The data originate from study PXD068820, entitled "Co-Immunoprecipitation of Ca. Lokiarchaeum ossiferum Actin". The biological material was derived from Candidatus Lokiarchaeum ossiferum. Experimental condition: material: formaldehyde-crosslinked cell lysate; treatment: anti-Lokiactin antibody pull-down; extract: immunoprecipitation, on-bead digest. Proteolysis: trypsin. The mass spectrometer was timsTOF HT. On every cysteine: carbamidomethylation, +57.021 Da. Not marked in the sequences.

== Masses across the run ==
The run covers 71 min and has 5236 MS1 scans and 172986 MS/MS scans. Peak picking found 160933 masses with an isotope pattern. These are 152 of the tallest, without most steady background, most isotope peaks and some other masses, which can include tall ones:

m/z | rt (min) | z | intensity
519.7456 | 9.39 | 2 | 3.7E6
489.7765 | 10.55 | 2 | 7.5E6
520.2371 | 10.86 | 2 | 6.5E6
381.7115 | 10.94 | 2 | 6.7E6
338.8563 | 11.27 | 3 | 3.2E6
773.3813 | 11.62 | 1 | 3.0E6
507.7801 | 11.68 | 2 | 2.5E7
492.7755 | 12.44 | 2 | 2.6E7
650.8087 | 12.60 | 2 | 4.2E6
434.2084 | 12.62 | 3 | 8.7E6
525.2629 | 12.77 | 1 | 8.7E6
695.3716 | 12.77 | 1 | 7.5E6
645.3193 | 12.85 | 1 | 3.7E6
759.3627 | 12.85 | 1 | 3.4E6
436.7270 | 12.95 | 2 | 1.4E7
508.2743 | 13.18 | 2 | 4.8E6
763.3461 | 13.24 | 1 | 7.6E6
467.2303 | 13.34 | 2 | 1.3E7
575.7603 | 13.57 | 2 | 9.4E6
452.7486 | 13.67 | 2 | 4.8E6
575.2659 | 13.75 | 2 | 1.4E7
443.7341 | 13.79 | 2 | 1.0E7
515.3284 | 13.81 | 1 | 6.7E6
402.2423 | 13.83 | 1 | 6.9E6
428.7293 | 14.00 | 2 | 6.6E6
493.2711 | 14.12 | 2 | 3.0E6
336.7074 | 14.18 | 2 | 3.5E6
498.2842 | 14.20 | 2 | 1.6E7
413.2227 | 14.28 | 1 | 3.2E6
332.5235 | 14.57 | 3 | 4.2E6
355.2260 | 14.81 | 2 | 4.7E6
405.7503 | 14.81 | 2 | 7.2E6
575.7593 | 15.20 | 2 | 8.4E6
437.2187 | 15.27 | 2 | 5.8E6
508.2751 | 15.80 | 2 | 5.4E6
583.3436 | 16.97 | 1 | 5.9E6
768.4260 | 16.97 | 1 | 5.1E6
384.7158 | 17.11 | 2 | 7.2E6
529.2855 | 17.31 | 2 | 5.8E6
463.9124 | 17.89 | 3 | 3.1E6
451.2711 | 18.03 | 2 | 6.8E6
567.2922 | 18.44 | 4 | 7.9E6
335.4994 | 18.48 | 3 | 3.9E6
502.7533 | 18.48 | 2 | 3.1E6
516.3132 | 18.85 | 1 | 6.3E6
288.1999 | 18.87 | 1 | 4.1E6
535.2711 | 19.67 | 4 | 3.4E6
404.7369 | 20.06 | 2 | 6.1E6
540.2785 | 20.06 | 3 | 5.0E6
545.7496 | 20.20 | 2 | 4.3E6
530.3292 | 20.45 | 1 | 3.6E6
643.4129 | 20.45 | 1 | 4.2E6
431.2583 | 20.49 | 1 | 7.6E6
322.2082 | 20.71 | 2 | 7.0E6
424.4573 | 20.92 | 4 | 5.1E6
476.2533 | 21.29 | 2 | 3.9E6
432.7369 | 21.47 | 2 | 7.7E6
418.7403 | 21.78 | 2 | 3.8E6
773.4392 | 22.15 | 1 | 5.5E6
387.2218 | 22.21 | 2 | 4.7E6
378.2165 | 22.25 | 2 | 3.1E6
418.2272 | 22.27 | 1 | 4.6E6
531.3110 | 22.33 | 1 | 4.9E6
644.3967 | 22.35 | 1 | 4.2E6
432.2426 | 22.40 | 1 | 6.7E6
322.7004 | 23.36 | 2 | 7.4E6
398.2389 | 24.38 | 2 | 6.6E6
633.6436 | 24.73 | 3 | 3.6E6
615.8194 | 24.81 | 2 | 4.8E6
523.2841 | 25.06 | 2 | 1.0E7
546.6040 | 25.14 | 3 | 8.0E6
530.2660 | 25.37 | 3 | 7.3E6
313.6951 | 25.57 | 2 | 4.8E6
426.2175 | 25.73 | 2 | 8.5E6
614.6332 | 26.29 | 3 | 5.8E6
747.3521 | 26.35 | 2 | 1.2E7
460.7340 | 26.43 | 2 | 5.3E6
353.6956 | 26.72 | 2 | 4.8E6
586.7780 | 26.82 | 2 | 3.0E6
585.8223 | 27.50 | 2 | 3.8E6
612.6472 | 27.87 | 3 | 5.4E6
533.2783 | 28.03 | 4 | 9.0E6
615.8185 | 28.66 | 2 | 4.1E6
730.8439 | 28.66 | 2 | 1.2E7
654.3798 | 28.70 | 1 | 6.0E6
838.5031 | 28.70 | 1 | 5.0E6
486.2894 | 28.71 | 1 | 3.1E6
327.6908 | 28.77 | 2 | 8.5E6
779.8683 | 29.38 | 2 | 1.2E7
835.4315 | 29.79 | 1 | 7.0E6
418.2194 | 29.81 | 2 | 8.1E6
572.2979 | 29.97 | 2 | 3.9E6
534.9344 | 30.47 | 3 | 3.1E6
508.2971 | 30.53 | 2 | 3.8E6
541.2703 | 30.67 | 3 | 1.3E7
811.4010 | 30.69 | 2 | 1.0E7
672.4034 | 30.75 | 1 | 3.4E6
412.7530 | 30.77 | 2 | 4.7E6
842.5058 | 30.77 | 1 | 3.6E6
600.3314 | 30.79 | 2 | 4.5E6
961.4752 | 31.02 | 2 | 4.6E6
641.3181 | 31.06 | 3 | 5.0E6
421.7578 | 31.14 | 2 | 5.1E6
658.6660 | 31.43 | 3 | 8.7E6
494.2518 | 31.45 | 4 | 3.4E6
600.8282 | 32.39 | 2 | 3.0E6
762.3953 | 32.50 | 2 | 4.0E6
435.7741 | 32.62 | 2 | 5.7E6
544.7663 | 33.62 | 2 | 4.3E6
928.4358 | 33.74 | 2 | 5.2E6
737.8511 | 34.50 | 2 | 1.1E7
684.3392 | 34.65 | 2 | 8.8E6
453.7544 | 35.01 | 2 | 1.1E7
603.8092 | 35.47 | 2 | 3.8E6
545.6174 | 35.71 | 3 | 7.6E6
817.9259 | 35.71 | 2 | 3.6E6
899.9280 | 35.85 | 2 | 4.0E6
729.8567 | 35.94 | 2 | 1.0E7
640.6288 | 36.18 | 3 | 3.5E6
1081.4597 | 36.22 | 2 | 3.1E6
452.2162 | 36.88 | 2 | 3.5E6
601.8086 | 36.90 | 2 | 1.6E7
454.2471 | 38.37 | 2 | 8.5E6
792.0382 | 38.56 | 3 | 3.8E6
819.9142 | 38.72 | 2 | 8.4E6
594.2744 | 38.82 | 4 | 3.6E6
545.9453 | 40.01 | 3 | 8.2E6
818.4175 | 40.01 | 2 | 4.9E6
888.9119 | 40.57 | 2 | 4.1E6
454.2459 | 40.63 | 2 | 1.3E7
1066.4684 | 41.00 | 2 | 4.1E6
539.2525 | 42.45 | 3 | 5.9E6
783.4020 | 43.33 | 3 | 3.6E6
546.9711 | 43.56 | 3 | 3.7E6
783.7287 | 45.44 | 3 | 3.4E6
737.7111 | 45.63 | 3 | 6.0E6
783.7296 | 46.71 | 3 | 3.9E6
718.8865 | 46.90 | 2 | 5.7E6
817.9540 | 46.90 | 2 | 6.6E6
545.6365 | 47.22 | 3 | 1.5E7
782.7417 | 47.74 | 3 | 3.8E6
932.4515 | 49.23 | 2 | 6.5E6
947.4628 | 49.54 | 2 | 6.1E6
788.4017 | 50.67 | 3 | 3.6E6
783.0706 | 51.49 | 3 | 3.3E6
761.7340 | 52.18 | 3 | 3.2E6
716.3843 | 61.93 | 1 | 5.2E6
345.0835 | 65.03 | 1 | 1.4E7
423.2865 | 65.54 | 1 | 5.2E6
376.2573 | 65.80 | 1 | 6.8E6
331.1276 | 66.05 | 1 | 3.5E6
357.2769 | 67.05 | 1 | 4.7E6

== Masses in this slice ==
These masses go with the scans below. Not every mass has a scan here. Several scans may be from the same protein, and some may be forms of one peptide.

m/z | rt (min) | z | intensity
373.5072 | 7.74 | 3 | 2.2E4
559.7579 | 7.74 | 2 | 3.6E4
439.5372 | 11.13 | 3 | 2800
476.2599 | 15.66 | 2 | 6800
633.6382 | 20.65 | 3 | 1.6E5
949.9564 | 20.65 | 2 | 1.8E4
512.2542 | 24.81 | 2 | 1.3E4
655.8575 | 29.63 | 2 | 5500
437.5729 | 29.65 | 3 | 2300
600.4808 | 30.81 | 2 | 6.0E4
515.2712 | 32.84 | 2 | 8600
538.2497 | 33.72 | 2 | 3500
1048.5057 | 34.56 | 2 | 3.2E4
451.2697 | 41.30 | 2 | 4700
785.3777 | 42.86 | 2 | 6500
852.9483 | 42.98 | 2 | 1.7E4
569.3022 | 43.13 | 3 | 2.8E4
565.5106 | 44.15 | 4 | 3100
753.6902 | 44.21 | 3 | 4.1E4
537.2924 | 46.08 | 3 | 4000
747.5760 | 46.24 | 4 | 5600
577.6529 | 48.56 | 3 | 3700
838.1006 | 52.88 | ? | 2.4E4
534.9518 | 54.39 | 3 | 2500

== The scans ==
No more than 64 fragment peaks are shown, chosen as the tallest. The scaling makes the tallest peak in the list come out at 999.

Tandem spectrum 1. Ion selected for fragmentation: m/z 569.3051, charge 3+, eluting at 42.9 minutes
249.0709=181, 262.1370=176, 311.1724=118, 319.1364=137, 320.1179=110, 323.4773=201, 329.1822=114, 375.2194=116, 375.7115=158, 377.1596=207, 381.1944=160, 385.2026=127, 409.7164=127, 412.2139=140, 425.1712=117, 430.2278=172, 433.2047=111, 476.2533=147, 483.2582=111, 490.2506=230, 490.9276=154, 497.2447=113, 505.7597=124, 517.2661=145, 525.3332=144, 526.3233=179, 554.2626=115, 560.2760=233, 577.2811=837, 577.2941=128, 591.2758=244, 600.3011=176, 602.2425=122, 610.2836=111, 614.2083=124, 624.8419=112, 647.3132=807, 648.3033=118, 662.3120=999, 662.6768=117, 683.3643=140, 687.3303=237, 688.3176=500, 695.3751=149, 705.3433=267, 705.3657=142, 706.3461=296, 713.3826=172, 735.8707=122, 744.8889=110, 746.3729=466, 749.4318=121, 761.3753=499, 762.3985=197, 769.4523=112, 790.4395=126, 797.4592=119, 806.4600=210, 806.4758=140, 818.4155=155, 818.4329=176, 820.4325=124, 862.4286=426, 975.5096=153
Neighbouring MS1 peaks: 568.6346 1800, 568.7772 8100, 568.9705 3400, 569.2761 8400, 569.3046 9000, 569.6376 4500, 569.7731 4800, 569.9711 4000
Peptide: SLQTSTILTVADNSGAK 99%
Peaks accounted for: b_3-H2O 311.17, b_3 329.18, y_8++ 381.19, b_4-H2O 412.21, b_4 430.23, y_5 476.25, b_5 517.27, y_6 591.28, b_6-H2O 600.30, y_7 662.31, b_7-H2O 713.38, y_15-NH3++ 744.89, y_8 761.38, y_9 862.43, y_10 975.51

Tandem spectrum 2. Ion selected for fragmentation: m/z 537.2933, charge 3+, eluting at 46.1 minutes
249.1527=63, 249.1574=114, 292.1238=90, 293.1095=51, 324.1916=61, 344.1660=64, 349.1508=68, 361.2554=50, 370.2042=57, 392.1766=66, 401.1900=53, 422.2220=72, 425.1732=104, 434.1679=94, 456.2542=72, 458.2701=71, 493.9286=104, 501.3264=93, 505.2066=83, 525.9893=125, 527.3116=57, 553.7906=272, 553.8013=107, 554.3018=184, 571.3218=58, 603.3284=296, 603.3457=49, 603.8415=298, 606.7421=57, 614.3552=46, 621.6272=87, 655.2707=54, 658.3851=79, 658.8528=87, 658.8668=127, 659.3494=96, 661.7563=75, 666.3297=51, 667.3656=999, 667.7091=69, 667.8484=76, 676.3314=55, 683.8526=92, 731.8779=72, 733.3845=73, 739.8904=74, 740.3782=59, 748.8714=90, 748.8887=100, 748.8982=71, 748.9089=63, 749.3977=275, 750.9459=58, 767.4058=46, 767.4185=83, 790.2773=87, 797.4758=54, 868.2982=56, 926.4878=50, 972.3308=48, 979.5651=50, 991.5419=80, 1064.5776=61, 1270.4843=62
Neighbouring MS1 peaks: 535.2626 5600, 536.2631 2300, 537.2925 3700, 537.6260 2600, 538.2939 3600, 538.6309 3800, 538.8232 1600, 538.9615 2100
Peptide: LYQVEYALEAVRR 90%
Peaks accounted for: a_2 249.16, internal EAVR 456.25, y_4 501.33, y_9++ 553.80, y_11-NH3++ 658.85, y_11-NH3++ isotope 659.35, y_11++ 667.37, y_12-H2O++ 739.89, y_12-NH3++ 740.38, y_12++ 748.90

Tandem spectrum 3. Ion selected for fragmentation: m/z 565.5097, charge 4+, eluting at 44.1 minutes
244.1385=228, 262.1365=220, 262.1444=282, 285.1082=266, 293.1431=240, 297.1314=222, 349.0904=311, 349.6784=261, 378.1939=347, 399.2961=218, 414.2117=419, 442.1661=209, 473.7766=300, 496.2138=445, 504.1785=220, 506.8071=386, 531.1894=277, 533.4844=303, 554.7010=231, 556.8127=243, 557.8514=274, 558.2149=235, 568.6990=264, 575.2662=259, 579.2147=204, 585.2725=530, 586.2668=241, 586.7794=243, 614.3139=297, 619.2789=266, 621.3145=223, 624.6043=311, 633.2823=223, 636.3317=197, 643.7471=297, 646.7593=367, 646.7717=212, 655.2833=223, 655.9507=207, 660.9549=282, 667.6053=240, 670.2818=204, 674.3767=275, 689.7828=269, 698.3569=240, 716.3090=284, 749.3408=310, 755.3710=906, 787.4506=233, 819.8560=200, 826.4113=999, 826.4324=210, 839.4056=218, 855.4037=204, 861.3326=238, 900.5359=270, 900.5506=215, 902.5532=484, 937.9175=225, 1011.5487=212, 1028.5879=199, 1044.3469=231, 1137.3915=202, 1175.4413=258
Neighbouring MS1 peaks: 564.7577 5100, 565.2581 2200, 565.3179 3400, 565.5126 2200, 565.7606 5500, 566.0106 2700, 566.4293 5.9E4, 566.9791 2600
Peptide: IFQMDEHMGCAIAGLHADSR 60%
Peaks accounted for: y_2-H2O 244.14, y_5++ 293.14, y_6++ 349.68, y_7++ 378.19, internal QMDE 504.18, y_5 585.27, y_6 698.36, y_7 755.37, y_8 826.41

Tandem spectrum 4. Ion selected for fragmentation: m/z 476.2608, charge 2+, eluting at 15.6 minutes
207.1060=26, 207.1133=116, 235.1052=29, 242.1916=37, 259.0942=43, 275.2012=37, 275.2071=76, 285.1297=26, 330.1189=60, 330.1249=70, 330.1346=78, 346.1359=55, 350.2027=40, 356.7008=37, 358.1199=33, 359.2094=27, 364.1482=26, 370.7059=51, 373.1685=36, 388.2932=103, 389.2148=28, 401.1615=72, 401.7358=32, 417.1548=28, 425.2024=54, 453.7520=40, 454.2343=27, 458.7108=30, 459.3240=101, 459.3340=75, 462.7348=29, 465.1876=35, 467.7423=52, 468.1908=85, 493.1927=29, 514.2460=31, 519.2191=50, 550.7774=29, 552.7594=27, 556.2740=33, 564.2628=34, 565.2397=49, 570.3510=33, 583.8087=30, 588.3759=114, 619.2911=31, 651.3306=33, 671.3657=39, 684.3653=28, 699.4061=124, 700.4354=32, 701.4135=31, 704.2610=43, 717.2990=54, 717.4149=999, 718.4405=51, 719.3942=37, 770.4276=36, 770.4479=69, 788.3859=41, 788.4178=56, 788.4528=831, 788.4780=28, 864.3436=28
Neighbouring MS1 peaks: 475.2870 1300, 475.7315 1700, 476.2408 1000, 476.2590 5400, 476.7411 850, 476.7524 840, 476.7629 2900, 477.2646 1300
Peptide: YAEEAIKK 99%
Peaks accounted for: a_2 207.11, b_2 235.11, internal EE 259.09, y_2 275.21, b_3-H2O 346.14, y_6-H2O++ 350.20, y_6++ 359.21, b_3 364.15, y_3 388.29, y_4 459.32, precursor-NH3++ 467.74, b_4 493.19, y_5-H2O 570.35, y_5 588.38, y_6-H2O 699.41, y_6 717.41, y_7-H2O 770.45, b_7-NH3 788.39, y_7 788.45

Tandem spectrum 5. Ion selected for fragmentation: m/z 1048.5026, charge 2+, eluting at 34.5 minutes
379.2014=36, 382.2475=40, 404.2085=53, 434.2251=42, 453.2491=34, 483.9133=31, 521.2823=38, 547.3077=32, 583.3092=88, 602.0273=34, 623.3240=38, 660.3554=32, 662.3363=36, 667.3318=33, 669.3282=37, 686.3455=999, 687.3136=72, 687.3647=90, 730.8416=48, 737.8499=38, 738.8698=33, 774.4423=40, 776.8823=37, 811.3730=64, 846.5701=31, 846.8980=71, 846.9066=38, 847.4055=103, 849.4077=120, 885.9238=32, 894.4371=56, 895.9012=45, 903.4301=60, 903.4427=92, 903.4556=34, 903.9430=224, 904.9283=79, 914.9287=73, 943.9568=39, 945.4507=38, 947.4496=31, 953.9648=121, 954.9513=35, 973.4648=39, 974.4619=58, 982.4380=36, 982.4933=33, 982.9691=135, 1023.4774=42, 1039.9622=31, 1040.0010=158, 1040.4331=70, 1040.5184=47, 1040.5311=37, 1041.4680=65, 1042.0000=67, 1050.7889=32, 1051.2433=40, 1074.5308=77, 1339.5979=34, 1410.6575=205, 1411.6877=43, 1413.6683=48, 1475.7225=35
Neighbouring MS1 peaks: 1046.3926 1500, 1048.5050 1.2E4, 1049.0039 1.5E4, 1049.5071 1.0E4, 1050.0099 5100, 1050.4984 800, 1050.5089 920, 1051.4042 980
Peptide: IKEWYEKHGNSHQ(+0.98)GEPR 40%
Peaks accounted for: y_7 811.37, b_6 849.41, y_9 982.44, y_16-H2O++ 982.97, precursor-NH3++ 1040.00

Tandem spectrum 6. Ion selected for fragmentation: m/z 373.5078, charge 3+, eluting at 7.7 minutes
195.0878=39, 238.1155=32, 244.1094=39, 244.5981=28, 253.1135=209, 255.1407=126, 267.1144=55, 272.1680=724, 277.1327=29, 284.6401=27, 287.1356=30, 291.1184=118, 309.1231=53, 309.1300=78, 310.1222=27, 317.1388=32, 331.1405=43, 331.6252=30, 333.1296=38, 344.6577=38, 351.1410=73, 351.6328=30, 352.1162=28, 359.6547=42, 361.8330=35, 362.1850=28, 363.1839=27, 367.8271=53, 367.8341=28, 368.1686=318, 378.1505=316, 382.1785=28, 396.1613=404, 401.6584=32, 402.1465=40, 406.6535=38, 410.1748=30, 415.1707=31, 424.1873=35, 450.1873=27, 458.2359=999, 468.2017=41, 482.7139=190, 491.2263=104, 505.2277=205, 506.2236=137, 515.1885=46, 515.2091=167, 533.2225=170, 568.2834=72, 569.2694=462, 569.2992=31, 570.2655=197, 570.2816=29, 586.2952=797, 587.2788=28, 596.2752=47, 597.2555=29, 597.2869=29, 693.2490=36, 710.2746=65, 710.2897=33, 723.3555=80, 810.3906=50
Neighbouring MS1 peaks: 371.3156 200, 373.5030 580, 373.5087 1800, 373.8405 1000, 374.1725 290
Peptide: HGNSHQGEPR 99%
Peaks accounted for: b_2 195.09, y_2-NH3 255.14, b_5++ 267.11, y_2 272.17, y_5-H2O++ 284.64, b_3-H2O 291.12, b_3 309.13, b_6++ 331.14, b_7-NH3++ 351.14, b_7++ 359.65, y_6++ 362.19, precursor-NH3+++ 367.83, a_4 368.17, b_4-H2O 378.15, b_4 396.16, b_8-H2O++ 415.17, y_4 458.24, y_9-NH3++ 482.71, y_9++ 491.23, a_5 505.23, b_5-H2O 515.21, b_5 533.22, y_5-H2O 568.28, y_5-NH3 569.27, y_5 586.30, y_6 723.36, y_7 810.39

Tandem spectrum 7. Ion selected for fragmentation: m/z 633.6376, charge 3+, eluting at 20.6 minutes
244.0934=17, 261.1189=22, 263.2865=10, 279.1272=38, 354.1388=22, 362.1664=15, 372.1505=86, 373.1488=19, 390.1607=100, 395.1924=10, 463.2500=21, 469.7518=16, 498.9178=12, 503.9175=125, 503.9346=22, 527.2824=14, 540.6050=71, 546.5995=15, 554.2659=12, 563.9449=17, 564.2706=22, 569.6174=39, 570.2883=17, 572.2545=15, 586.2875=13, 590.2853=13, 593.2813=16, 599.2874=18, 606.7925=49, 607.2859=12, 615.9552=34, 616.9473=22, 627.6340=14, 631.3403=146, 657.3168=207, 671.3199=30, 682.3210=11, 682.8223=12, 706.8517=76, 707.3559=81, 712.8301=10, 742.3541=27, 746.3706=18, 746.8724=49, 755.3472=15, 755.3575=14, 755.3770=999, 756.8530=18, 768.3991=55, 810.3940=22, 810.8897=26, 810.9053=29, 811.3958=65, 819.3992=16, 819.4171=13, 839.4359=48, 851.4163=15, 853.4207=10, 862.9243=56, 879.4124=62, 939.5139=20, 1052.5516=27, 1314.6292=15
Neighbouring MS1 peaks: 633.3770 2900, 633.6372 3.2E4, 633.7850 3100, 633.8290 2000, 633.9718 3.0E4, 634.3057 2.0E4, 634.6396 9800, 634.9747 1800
Peptide: SSSQPVTCNVAHPATNTK 99%
Peaks accounted for: b_3-H2O 244.09, a_4 362.17, b_4-H2O 372.15, b_4 390.16, y_4 463.25, y_9++ 469.75, b_6 586.29, y_11++ 606.79, precursor-H2O+++ 627.63, y_6 631.34, y_12++ 657.32, internal PVTCNV 671.32, y_13++ 706.85, y_13++ isotope 707.36, y_14-H2O++ 746.37, y_14++ 755.38, y_7 768.40, y_15-H2O++ 810.39, y_15-NH3++ 810.89, y_15++ 819.40, y_8 839.44, y_16++ 862.92, y_10 1052.55

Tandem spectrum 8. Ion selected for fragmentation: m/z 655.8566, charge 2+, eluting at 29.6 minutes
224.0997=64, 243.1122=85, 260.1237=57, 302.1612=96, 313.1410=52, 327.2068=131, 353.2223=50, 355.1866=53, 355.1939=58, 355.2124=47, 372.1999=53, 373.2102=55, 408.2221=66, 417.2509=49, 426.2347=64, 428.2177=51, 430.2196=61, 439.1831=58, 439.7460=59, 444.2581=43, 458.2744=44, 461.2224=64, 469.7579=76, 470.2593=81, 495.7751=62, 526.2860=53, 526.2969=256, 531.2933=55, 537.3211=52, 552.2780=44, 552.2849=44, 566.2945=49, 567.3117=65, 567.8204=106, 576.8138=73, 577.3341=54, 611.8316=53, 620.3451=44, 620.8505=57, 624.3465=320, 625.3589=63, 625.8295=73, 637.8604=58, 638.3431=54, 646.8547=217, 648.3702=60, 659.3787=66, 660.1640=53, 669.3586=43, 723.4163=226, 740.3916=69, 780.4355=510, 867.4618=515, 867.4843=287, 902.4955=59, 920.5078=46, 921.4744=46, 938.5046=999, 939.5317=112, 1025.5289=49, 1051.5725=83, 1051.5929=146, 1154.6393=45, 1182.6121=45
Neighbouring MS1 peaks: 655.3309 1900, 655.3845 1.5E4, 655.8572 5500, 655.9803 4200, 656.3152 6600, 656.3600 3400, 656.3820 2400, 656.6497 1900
Peptide: ASTLASGVSSRFK 99%
Peaks accounted for: b_3 260.12, b_4-H2O 355.19, b_4 373.21, b_5-H2O 426.23, y_9++ 469.76, y_9++ isotope 470.26, y_10++ 526.30, y_4 537.32, y_11-H2O++ 567.82, y_11++ 576.81, y_12-NH3++ 611.83, y_12++ 620.35, y_12++ isotope 620.85, y_5 624.35, precursor-H2O++ 646.85, b_8-H2O 669.36, y_6 723.42, y_7 780.44, y_8 867.46, y_9-H2O 920.51, y_9-NH3 921.47, y_9 938.50, y_10 1051.59

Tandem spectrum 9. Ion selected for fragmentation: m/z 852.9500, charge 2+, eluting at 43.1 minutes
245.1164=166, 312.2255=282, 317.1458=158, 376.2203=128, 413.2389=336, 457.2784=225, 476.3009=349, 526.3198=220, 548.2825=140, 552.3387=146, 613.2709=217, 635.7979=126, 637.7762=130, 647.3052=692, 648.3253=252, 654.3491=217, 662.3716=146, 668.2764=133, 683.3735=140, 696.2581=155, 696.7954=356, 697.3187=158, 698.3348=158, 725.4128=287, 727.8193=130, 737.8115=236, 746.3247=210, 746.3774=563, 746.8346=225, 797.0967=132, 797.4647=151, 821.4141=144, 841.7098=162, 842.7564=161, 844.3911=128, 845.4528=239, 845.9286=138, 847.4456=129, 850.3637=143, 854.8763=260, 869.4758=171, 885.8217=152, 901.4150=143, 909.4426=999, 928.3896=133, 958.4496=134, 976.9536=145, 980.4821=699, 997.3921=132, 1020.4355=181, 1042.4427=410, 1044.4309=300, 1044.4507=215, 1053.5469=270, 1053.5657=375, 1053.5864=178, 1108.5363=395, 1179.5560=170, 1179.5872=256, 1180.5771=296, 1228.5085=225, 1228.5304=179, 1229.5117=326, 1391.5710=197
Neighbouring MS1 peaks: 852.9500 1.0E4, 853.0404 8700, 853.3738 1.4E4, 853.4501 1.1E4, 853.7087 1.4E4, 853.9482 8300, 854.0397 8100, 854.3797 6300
Peptide: LVEALAQAYVGESQAR 90%
Peaks accounted for: b_4 413.24, b_5 526.32, y_6 647.31, b_7 725.41, y_7 746.38, y_8 909.44, y_9 980.48, y_10 1108.54, y_11 1179.59

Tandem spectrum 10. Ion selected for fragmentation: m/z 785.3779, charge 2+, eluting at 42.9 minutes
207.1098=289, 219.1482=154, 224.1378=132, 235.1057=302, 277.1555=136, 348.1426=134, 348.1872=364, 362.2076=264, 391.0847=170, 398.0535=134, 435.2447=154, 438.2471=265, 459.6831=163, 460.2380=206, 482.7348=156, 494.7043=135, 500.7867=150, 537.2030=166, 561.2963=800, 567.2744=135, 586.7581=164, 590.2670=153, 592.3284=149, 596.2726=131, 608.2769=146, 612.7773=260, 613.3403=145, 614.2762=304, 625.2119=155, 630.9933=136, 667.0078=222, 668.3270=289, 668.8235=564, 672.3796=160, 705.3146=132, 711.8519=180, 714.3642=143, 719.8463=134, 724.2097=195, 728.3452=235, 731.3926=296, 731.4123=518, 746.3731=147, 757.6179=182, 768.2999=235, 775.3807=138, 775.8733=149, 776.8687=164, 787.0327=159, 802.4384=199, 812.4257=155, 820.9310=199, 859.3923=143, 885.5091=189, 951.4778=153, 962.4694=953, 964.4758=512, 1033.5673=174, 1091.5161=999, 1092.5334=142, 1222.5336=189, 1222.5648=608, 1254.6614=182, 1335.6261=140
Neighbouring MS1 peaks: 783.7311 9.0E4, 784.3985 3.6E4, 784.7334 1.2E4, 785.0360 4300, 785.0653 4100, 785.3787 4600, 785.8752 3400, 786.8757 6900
Peptide: SFLMECAGLQATNK 99%
Peaks accounted for: a_2 207.11, b_2 235.11, b_3 348.19, y_3 362.21, y_5 561.30, b_5-H2O 590.27, b_5 608.28, y_12++ 668.33, y_7-NH3 714.36, y_7 731.41, b_6 768.30, precursor-NH3++ 776.87, y_8 802.44, y_9 962.47, y_10 1091.52, y_11 1222.56, y_12 1335.63

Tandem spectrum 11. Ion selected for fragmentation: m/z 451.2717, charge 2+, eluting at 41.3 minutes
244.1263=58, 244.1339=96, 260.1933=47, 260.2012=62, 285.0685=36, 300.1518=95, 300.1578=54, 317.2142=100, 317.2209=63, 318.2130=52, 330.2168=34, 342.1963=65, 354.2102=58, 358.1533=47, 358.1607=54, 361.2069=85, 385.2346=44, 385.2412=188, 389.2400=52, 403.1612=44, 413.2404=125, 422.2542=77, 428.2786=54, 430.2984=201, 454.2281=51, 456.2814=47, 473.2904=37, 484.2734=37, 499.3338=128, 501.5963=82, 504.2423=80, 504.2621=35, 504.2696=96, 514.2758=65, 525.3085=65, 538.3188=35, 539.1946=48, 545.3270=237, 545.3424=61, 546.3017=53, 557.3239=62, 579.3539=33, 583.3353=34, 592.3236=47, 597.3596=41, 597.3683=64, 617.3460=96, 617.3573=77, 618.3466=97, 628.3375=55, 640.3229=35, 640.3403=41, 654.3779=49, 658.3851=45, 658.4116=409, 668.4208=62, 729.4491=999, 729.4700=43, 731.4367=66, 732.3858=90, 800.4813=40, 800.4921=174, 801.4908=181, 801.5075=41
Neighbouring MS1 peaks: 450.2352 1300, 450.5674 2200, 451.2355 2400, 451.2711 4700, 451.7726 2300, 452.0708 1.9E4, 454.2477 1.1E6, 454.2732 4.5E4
Peptide: TAALDILGK 99%
Peaks accounted for: b_3 244.13, internal ALD 300.15, y_3 317.22, internal ALDI 413.24, y_4 430.30, b_5-H2O 454.23, y_5 545.33, y_6 658.41, y_7 729.45, y_8 800.49

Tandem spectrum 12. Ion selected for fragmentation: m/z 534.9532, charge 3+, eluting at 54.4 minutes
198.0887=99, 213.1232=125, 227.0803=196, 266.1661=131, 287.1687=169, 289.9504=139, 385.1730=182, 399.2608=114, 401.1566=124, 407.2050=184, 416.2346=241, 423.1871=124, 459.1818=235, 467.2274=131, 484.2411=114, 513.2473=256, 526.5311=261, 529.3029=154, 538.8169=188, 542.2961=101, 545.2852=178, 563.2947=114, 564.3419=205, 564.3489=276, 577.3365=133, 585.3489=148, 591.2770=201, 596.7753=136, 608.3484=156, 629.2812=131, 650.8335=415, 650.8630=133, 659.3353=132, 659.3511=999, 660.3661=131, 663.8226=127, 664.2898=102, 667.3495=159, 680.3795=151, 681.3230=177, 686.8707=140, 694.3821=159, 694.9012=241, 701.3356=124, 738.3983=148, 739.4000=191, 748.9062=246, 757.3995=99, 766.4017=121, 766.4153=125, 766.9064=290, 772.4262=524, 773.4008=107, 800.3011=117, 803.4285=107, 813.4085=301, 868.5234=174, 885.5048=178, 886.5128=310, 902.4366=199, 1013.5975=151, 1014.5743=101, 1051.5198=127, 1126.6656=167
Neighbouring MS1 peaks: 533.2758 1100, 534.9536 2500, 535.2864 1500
Peptide: AGSSSSLQLLFDHLK 99%
Peaks accounted for: b_3-H2O 198.09, b_6-H2O 459.18, internal LFDH 513.25, y_11++ 650.86, y_5 659.35, b_13-NH3++ 663.82, y_12++ 694.38, y_14-H2O++ 757.40, y_14++ 766.42, y_6 772.43, b_9-H2O 813.41, y_7 885.50, y_8 1013.60, y_9 1126.67

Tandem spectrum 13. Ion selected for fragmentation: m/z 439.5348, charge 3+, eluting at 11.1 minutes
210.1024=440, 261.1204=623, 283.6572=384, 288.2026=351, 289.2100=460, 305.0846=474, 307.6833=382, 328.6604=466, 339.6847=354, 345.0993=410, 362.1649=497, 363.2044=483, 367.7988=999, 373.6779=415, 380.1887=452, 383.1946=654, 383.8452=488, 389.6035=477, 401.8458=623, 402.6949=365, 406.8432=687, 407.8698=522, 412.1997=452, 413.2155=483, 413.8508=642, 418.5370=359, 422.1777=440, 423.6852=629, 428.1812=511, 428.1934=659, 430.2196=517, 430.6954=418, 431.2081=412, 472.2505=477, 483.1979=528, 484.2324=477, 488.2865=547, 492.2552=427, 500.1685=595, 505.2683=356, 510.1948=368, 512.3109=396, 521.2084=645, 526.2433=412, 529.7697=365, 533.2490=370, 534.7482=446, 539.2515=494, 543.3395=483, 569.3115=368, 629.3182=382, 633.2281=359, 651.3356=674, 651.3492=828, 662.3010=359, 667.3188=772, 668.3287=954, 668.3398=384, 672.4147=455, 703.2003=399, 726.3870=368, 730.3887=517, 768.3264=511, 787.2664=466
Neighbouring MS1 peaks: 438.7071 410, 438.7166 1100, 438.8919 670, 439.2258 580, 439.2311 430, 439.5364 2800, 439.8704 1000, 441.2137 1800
Peptide: unknown

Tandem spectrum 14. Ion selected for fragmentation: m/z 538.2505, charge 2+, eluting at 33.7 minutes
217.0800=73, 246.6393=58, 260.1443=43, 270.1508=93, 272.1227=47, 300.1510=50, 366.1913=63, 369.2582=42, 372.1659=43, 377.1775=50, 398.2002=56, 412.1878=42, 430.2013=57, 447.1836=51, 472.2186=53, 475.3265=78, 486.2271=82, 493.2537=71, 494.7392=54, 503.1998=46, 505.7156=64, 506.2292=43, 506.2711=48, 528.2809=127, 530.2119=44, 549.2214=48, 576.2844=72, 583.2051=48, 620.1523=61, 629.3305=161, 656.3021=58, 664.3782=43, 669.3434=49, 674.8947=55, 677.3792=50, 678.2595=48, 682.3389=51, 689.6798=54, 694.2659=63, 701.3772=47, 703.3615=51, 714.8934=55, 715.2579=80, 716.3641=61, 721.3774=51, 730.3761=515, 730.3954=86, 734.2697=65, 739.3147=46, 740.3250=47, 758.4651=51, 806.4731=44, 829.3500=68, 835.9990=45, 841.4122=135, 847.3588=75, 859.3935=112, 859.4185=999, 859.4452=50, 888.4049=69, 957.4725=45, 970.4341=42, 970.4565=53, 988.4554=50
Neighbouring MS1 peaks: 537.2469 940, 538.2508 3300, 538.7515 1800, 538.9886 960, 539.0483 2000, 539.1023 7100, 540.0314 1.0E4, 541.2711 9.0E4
Peptide: SEETTSFFK 99%
Peaks accounted for: b_2 217.08, y_8-NH3++ 486.23, y_8++ 494.74, y_4 528.28, b_5-H2O 530.21, y_5 629.33, y_6 730.38, y_7-H2O 841.41, y_7 859.42, y_8-H2O 970.46, y_8 988.46

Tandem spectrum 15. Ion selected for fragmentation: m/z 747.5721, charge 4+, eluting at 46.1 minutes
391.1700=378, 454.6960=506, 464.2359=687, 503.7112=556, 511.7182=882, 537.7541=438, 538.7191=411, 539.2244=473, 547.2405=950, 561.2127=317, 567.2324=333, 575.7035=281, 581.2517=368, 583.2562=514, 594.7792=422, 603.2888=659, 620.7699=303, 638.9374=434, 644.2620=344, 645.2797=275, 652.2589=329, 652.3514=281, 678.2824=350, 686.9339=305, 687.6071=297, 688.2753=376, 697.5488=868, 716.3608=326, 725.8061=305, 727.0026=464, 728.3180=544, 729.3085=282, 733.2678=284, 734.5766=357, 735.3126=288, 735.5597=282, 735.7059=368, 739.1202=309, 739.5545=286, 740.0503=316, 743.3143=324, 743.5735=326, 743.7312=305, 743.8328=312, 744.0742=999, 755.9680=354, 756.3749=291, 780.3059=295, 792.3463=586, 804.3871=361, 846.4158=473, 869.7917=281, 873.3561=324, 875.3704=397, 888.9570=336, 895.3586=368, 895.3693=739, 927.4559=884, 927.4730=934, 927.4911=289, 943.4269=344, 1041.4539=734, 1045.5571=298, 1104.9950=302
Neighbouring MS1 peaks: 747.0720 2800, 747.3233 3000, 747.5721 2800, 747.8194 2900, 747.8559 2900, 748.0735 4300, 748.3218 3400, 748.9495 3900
Peptide: unidentified

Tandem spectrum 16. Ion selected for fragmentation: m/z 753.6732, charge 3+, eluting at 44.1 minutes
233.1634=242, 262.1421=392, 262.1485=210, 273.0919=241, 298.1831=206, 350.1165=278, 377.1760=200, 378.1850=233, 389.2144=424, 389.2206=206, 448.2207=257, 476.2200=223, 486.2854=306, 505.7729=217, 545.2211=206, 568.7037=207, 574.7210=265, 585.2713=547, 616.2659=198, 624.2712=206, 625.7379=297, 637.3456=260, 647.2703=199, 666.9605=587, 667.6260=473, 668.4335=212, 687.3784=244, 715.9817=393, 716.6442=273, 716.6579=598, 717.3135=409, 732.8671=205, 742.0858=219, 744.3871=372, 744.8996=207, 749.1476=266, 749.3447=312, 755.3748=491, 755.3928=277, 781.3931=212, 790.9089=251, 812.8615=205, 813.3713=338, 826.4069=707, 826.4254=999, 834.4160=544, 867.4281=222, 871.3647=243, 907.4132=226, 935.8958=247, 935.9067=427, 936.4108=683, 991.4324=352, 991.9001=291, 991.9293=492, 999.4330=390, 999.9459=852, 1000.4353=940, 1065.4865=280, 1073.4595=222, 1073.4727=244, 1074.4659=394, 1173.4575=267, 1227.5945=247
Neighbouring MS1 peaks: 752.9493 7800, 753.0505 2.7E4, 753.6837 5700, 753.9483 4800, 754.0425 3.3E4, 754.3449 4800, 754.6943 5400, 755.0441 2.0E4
Peptide: IFQMDEHMGCAIAGLHADSR 99%
Peaks accounted for: a_2 233.16, y_2 262.15, y_3 377.18, b_3 389.22, y_4 448.22, y_10++ 505.77, b_9++ 545.22, y_5 585.27, y_17+++ 624.27, y_18+++ 666.96, y_19+++ 715.98, b_12++ 717.31, y_7 755.37, y_15++ 812.86, y_8 826.43, y_17++ 935.91, y_17++ isotope 936.41, y_18-NH3++ 991.43, y_18-NH3++ isotope 991.93, b_18++ 999.43, y_18++ 999.95, y_19++ 1073.47, y_12 1227.59

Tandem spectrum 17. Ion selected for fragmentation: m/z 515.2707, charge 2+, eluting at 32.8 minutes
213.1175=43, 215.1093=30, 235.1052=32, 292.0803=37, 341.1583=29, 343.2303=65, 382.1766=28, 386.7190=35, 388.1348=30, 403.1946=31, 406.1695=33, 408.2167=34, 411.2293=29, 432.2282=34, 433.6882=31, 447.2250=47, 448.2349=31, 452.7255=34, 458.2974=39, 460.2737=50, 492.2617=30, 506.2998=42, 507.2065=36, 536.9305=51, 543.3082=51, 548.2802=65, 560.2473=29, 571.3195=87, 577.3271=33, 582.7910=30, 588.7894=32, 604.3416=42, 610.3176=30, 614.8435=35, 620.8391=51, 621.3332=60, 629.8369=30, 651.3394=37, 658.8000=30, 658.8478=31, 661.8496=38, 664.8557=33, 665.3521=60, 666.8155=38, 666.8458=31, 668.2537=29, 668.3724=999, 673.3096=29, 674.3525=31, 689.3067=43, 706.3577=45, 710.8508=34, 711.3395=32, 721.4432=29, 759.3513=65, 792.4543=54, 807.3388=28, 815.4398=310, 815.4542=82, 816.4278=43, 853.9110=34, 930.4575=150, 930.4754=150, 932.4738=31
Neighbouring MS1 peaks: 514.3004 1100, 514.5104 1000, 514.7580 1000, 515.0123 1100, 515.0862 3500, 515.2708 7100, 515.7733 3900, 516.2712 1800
Peptide: VDFPNNPVK 99%
Peaks accounted for: y_3 343.23, y_7++ 408.22, y_5 571.32, y_6-NH3 651.34, y_6 668.37, y_7 815.44, y_8 930.48

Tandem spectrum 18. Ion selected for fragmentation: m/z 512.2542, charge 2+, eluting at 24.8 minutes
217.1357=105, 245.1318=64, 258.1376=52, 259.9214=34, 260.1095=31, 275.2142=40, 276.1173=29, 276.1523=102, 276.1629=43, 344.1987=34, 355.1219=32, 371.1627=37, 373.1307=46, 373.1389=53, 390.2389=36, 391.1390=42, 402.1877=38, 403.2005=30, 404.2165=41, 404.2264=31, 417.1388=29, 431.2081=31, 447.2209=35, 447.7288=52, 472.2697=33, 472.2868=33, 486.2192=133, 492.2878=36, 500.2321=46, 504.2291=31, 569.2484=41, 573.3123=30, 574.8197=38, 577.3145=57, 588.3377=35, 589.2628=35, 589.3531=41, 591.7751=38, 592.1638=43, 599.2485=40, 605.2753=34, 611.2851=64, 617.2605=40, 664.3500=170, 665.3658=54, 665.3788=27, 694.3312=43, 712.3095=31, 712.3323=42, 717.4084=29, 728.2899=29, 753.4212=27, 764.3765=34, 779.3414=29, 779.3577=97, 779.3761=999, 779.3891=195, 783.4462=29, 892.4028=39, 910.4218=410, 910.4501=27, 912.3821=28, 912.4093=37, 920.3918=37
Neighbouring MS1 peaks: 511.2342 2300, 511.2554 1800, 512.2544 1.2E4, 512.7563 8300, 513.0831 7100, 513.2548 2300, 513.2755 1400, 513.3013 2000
Peptide: LMDSSTIEK 99%
Peaks accounted for: a_2 217.14, b_2 245.13, internal SST 276.12, y_2 276.15, y_4-H2O 472.27, y_5 577.31, b_6-H2O 617.26, y_6 664.35, y_7 779.38, y_8-H2O 892.40, y_8 910.42

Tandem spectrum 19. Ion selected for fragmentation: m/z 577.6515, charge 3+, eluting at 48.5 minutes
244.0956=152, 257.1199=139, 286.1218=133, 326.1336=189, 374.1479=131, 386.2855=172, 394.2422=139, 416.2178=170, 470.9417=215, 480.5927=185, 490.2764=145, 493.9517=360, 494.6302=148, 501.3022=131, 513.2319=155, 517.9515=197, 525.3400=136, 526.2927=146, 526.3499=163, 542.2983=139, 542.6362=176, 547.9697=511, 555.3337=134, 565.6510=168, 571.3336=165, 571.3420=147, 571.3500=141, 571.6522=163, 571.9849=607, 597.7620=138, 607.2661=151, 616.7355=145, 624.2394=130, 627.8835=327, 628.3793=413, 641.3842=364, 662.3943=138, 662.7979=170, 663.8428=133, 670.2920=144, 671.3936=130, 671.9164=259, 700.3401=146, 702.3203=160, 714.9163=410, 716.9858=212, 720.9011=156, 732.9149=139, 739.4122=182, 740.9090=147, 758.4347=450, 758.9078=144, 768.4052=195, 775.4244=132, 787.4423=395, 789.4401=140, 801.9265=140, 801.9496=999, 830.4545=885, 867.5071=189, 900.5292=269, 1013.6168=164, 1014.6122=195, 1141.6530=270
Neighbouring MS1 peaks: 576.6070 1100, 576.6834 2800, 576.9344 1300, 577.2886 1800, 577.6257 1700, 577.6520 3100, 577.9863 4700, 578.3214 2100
Relative to scan 12, this peptide measures about 128.09 Da heavier. Moved by the same mass, divided by the ion's charge: that scan's y_5 to 787.44 (y_6 here), y_6 to 900.53 (y_7 here), y_7 to 1013.62 (y_8 here), y_11++ to 714.92 (y_12++ here), y_12++ to 758.43 (y_13++ here).
Peptide: AGSSSSLQLLFDHLKK 99%
Peaks accounted for: internal SSLQ 416.22, y_9++ 571.34, precursor-H2O+++ 571.65, precursor-NH3+++ 571.98, y_10++ 627.88, y_10++ isotope 628.38, y_11-H2O++ 662.39, y_11++ 671.39, y_12++ 714.92, y_13++ 758.43, y_6 787.44, y_14++ 801.95, y_15++ 830.45, y_7 900.53, y_8 1013.62, y_8 isotope 1014.61, y_9 1141.65

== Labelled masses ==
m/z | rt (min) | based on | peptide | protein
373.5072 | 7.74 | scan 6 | HGNSHQGEPR | KRT10 of Homo sapiens (or a close relative), a contaminant
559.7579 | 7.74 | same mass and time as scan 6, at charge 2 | HGNSHQGEPR | KRT10 of Homo sapiens (or a close relative), a contaminant
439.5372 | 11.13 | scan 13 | unknown | -
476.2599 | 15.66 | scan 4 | YAEEAIKK | HEAT repeat domain-containing protein (A0ABY6I1H4)
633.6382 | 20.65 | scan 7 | SSSQPVTCNVAHPATNTK | -
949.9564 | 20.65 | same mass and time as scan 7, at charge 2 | SSSQPVTCNVAHPATNTK | -
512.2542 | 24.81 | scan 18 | LMDSSTIEK | Proteasome subunit alpha (A0ABY6HTK3)
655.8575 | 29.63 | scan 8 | ASTLASGVSSRFK | -
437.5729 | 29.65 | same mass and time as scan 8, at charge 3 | ASTLASGVSSRFK | -
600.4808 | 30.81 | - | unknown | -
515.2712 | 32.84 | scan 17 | VDFPNNPVK | nnrE
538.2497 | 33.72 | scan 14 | SEETTSFFK | nnrE
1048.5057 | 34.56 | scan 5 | IKEWYEKHGNSHQ(+0.98)GEPR (only a guess) | KRT10 of Homo sapiens (or a close relative), a contaminant, if the peptide is right
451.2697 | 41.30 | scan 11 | TAALDILGK | HEAT repeat domain-containing protein (A0ABY6I1H4)
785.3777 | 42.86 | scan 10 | SFLMECAGLQATNK | nnrE
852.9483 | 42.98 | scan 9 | LVEALAQAYVGESQAR | Ferritin-like diiron domain-containing protein (A0ABY6HTK6)
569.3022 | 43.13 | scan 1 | SLQTSTILTVADNSGAK | rpl14
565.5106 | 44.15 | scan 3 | IFQMDEHMGCAIAGLHADSR (uncertain) | Proteasome subunit alpha (A0ABY6HTK3), if the peptide is right
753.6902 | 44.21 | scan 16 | IFQMDEHMGCAIAGLHADSR | Proteasome subunit alpha (A0ABY6HTK3)
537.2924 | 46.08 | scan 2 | LYQVEYALEAVRR | Proteasome subunit alpha (A0ABY6HTK3)
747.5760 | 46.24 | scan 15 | unknown | -
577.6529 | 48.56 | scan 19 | AGSSSSLQLLFDHLKK | HEAT repeat domain-containing protein (A0ABY6I1H4)
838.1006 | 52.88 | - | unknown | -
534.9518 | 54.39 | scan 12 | AGSSSSLQLLFDHLK | HEAT repeat domain-containing protein (A0ABY6I1H4)

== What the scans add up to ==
- Scans 2, 16 and 18: 3 peptides of Proteasome subunit alpha (NEF87_003031, A0ABY6HTK3). These scans cover residues 23-35 and 59-87 of its 236 residues. Scan 3 may belong here too.
- Scans 4, 11, 12 and 19: 4 peptides of HEAT repeat domain-containing protein (NEF87_004949, A0ABY6I1H4). These scans cover residues 126-141, 199-207 and 221-228 of its 252 residues.
- Scans 10, 14 and 17: 3 peptides of Bifunctional NAD(P)H-hydrate repair enzyme (nnrE, A0ABY6HX01). These scans cover residues 2-10, 29-42 and 332-340 of its 518 residues.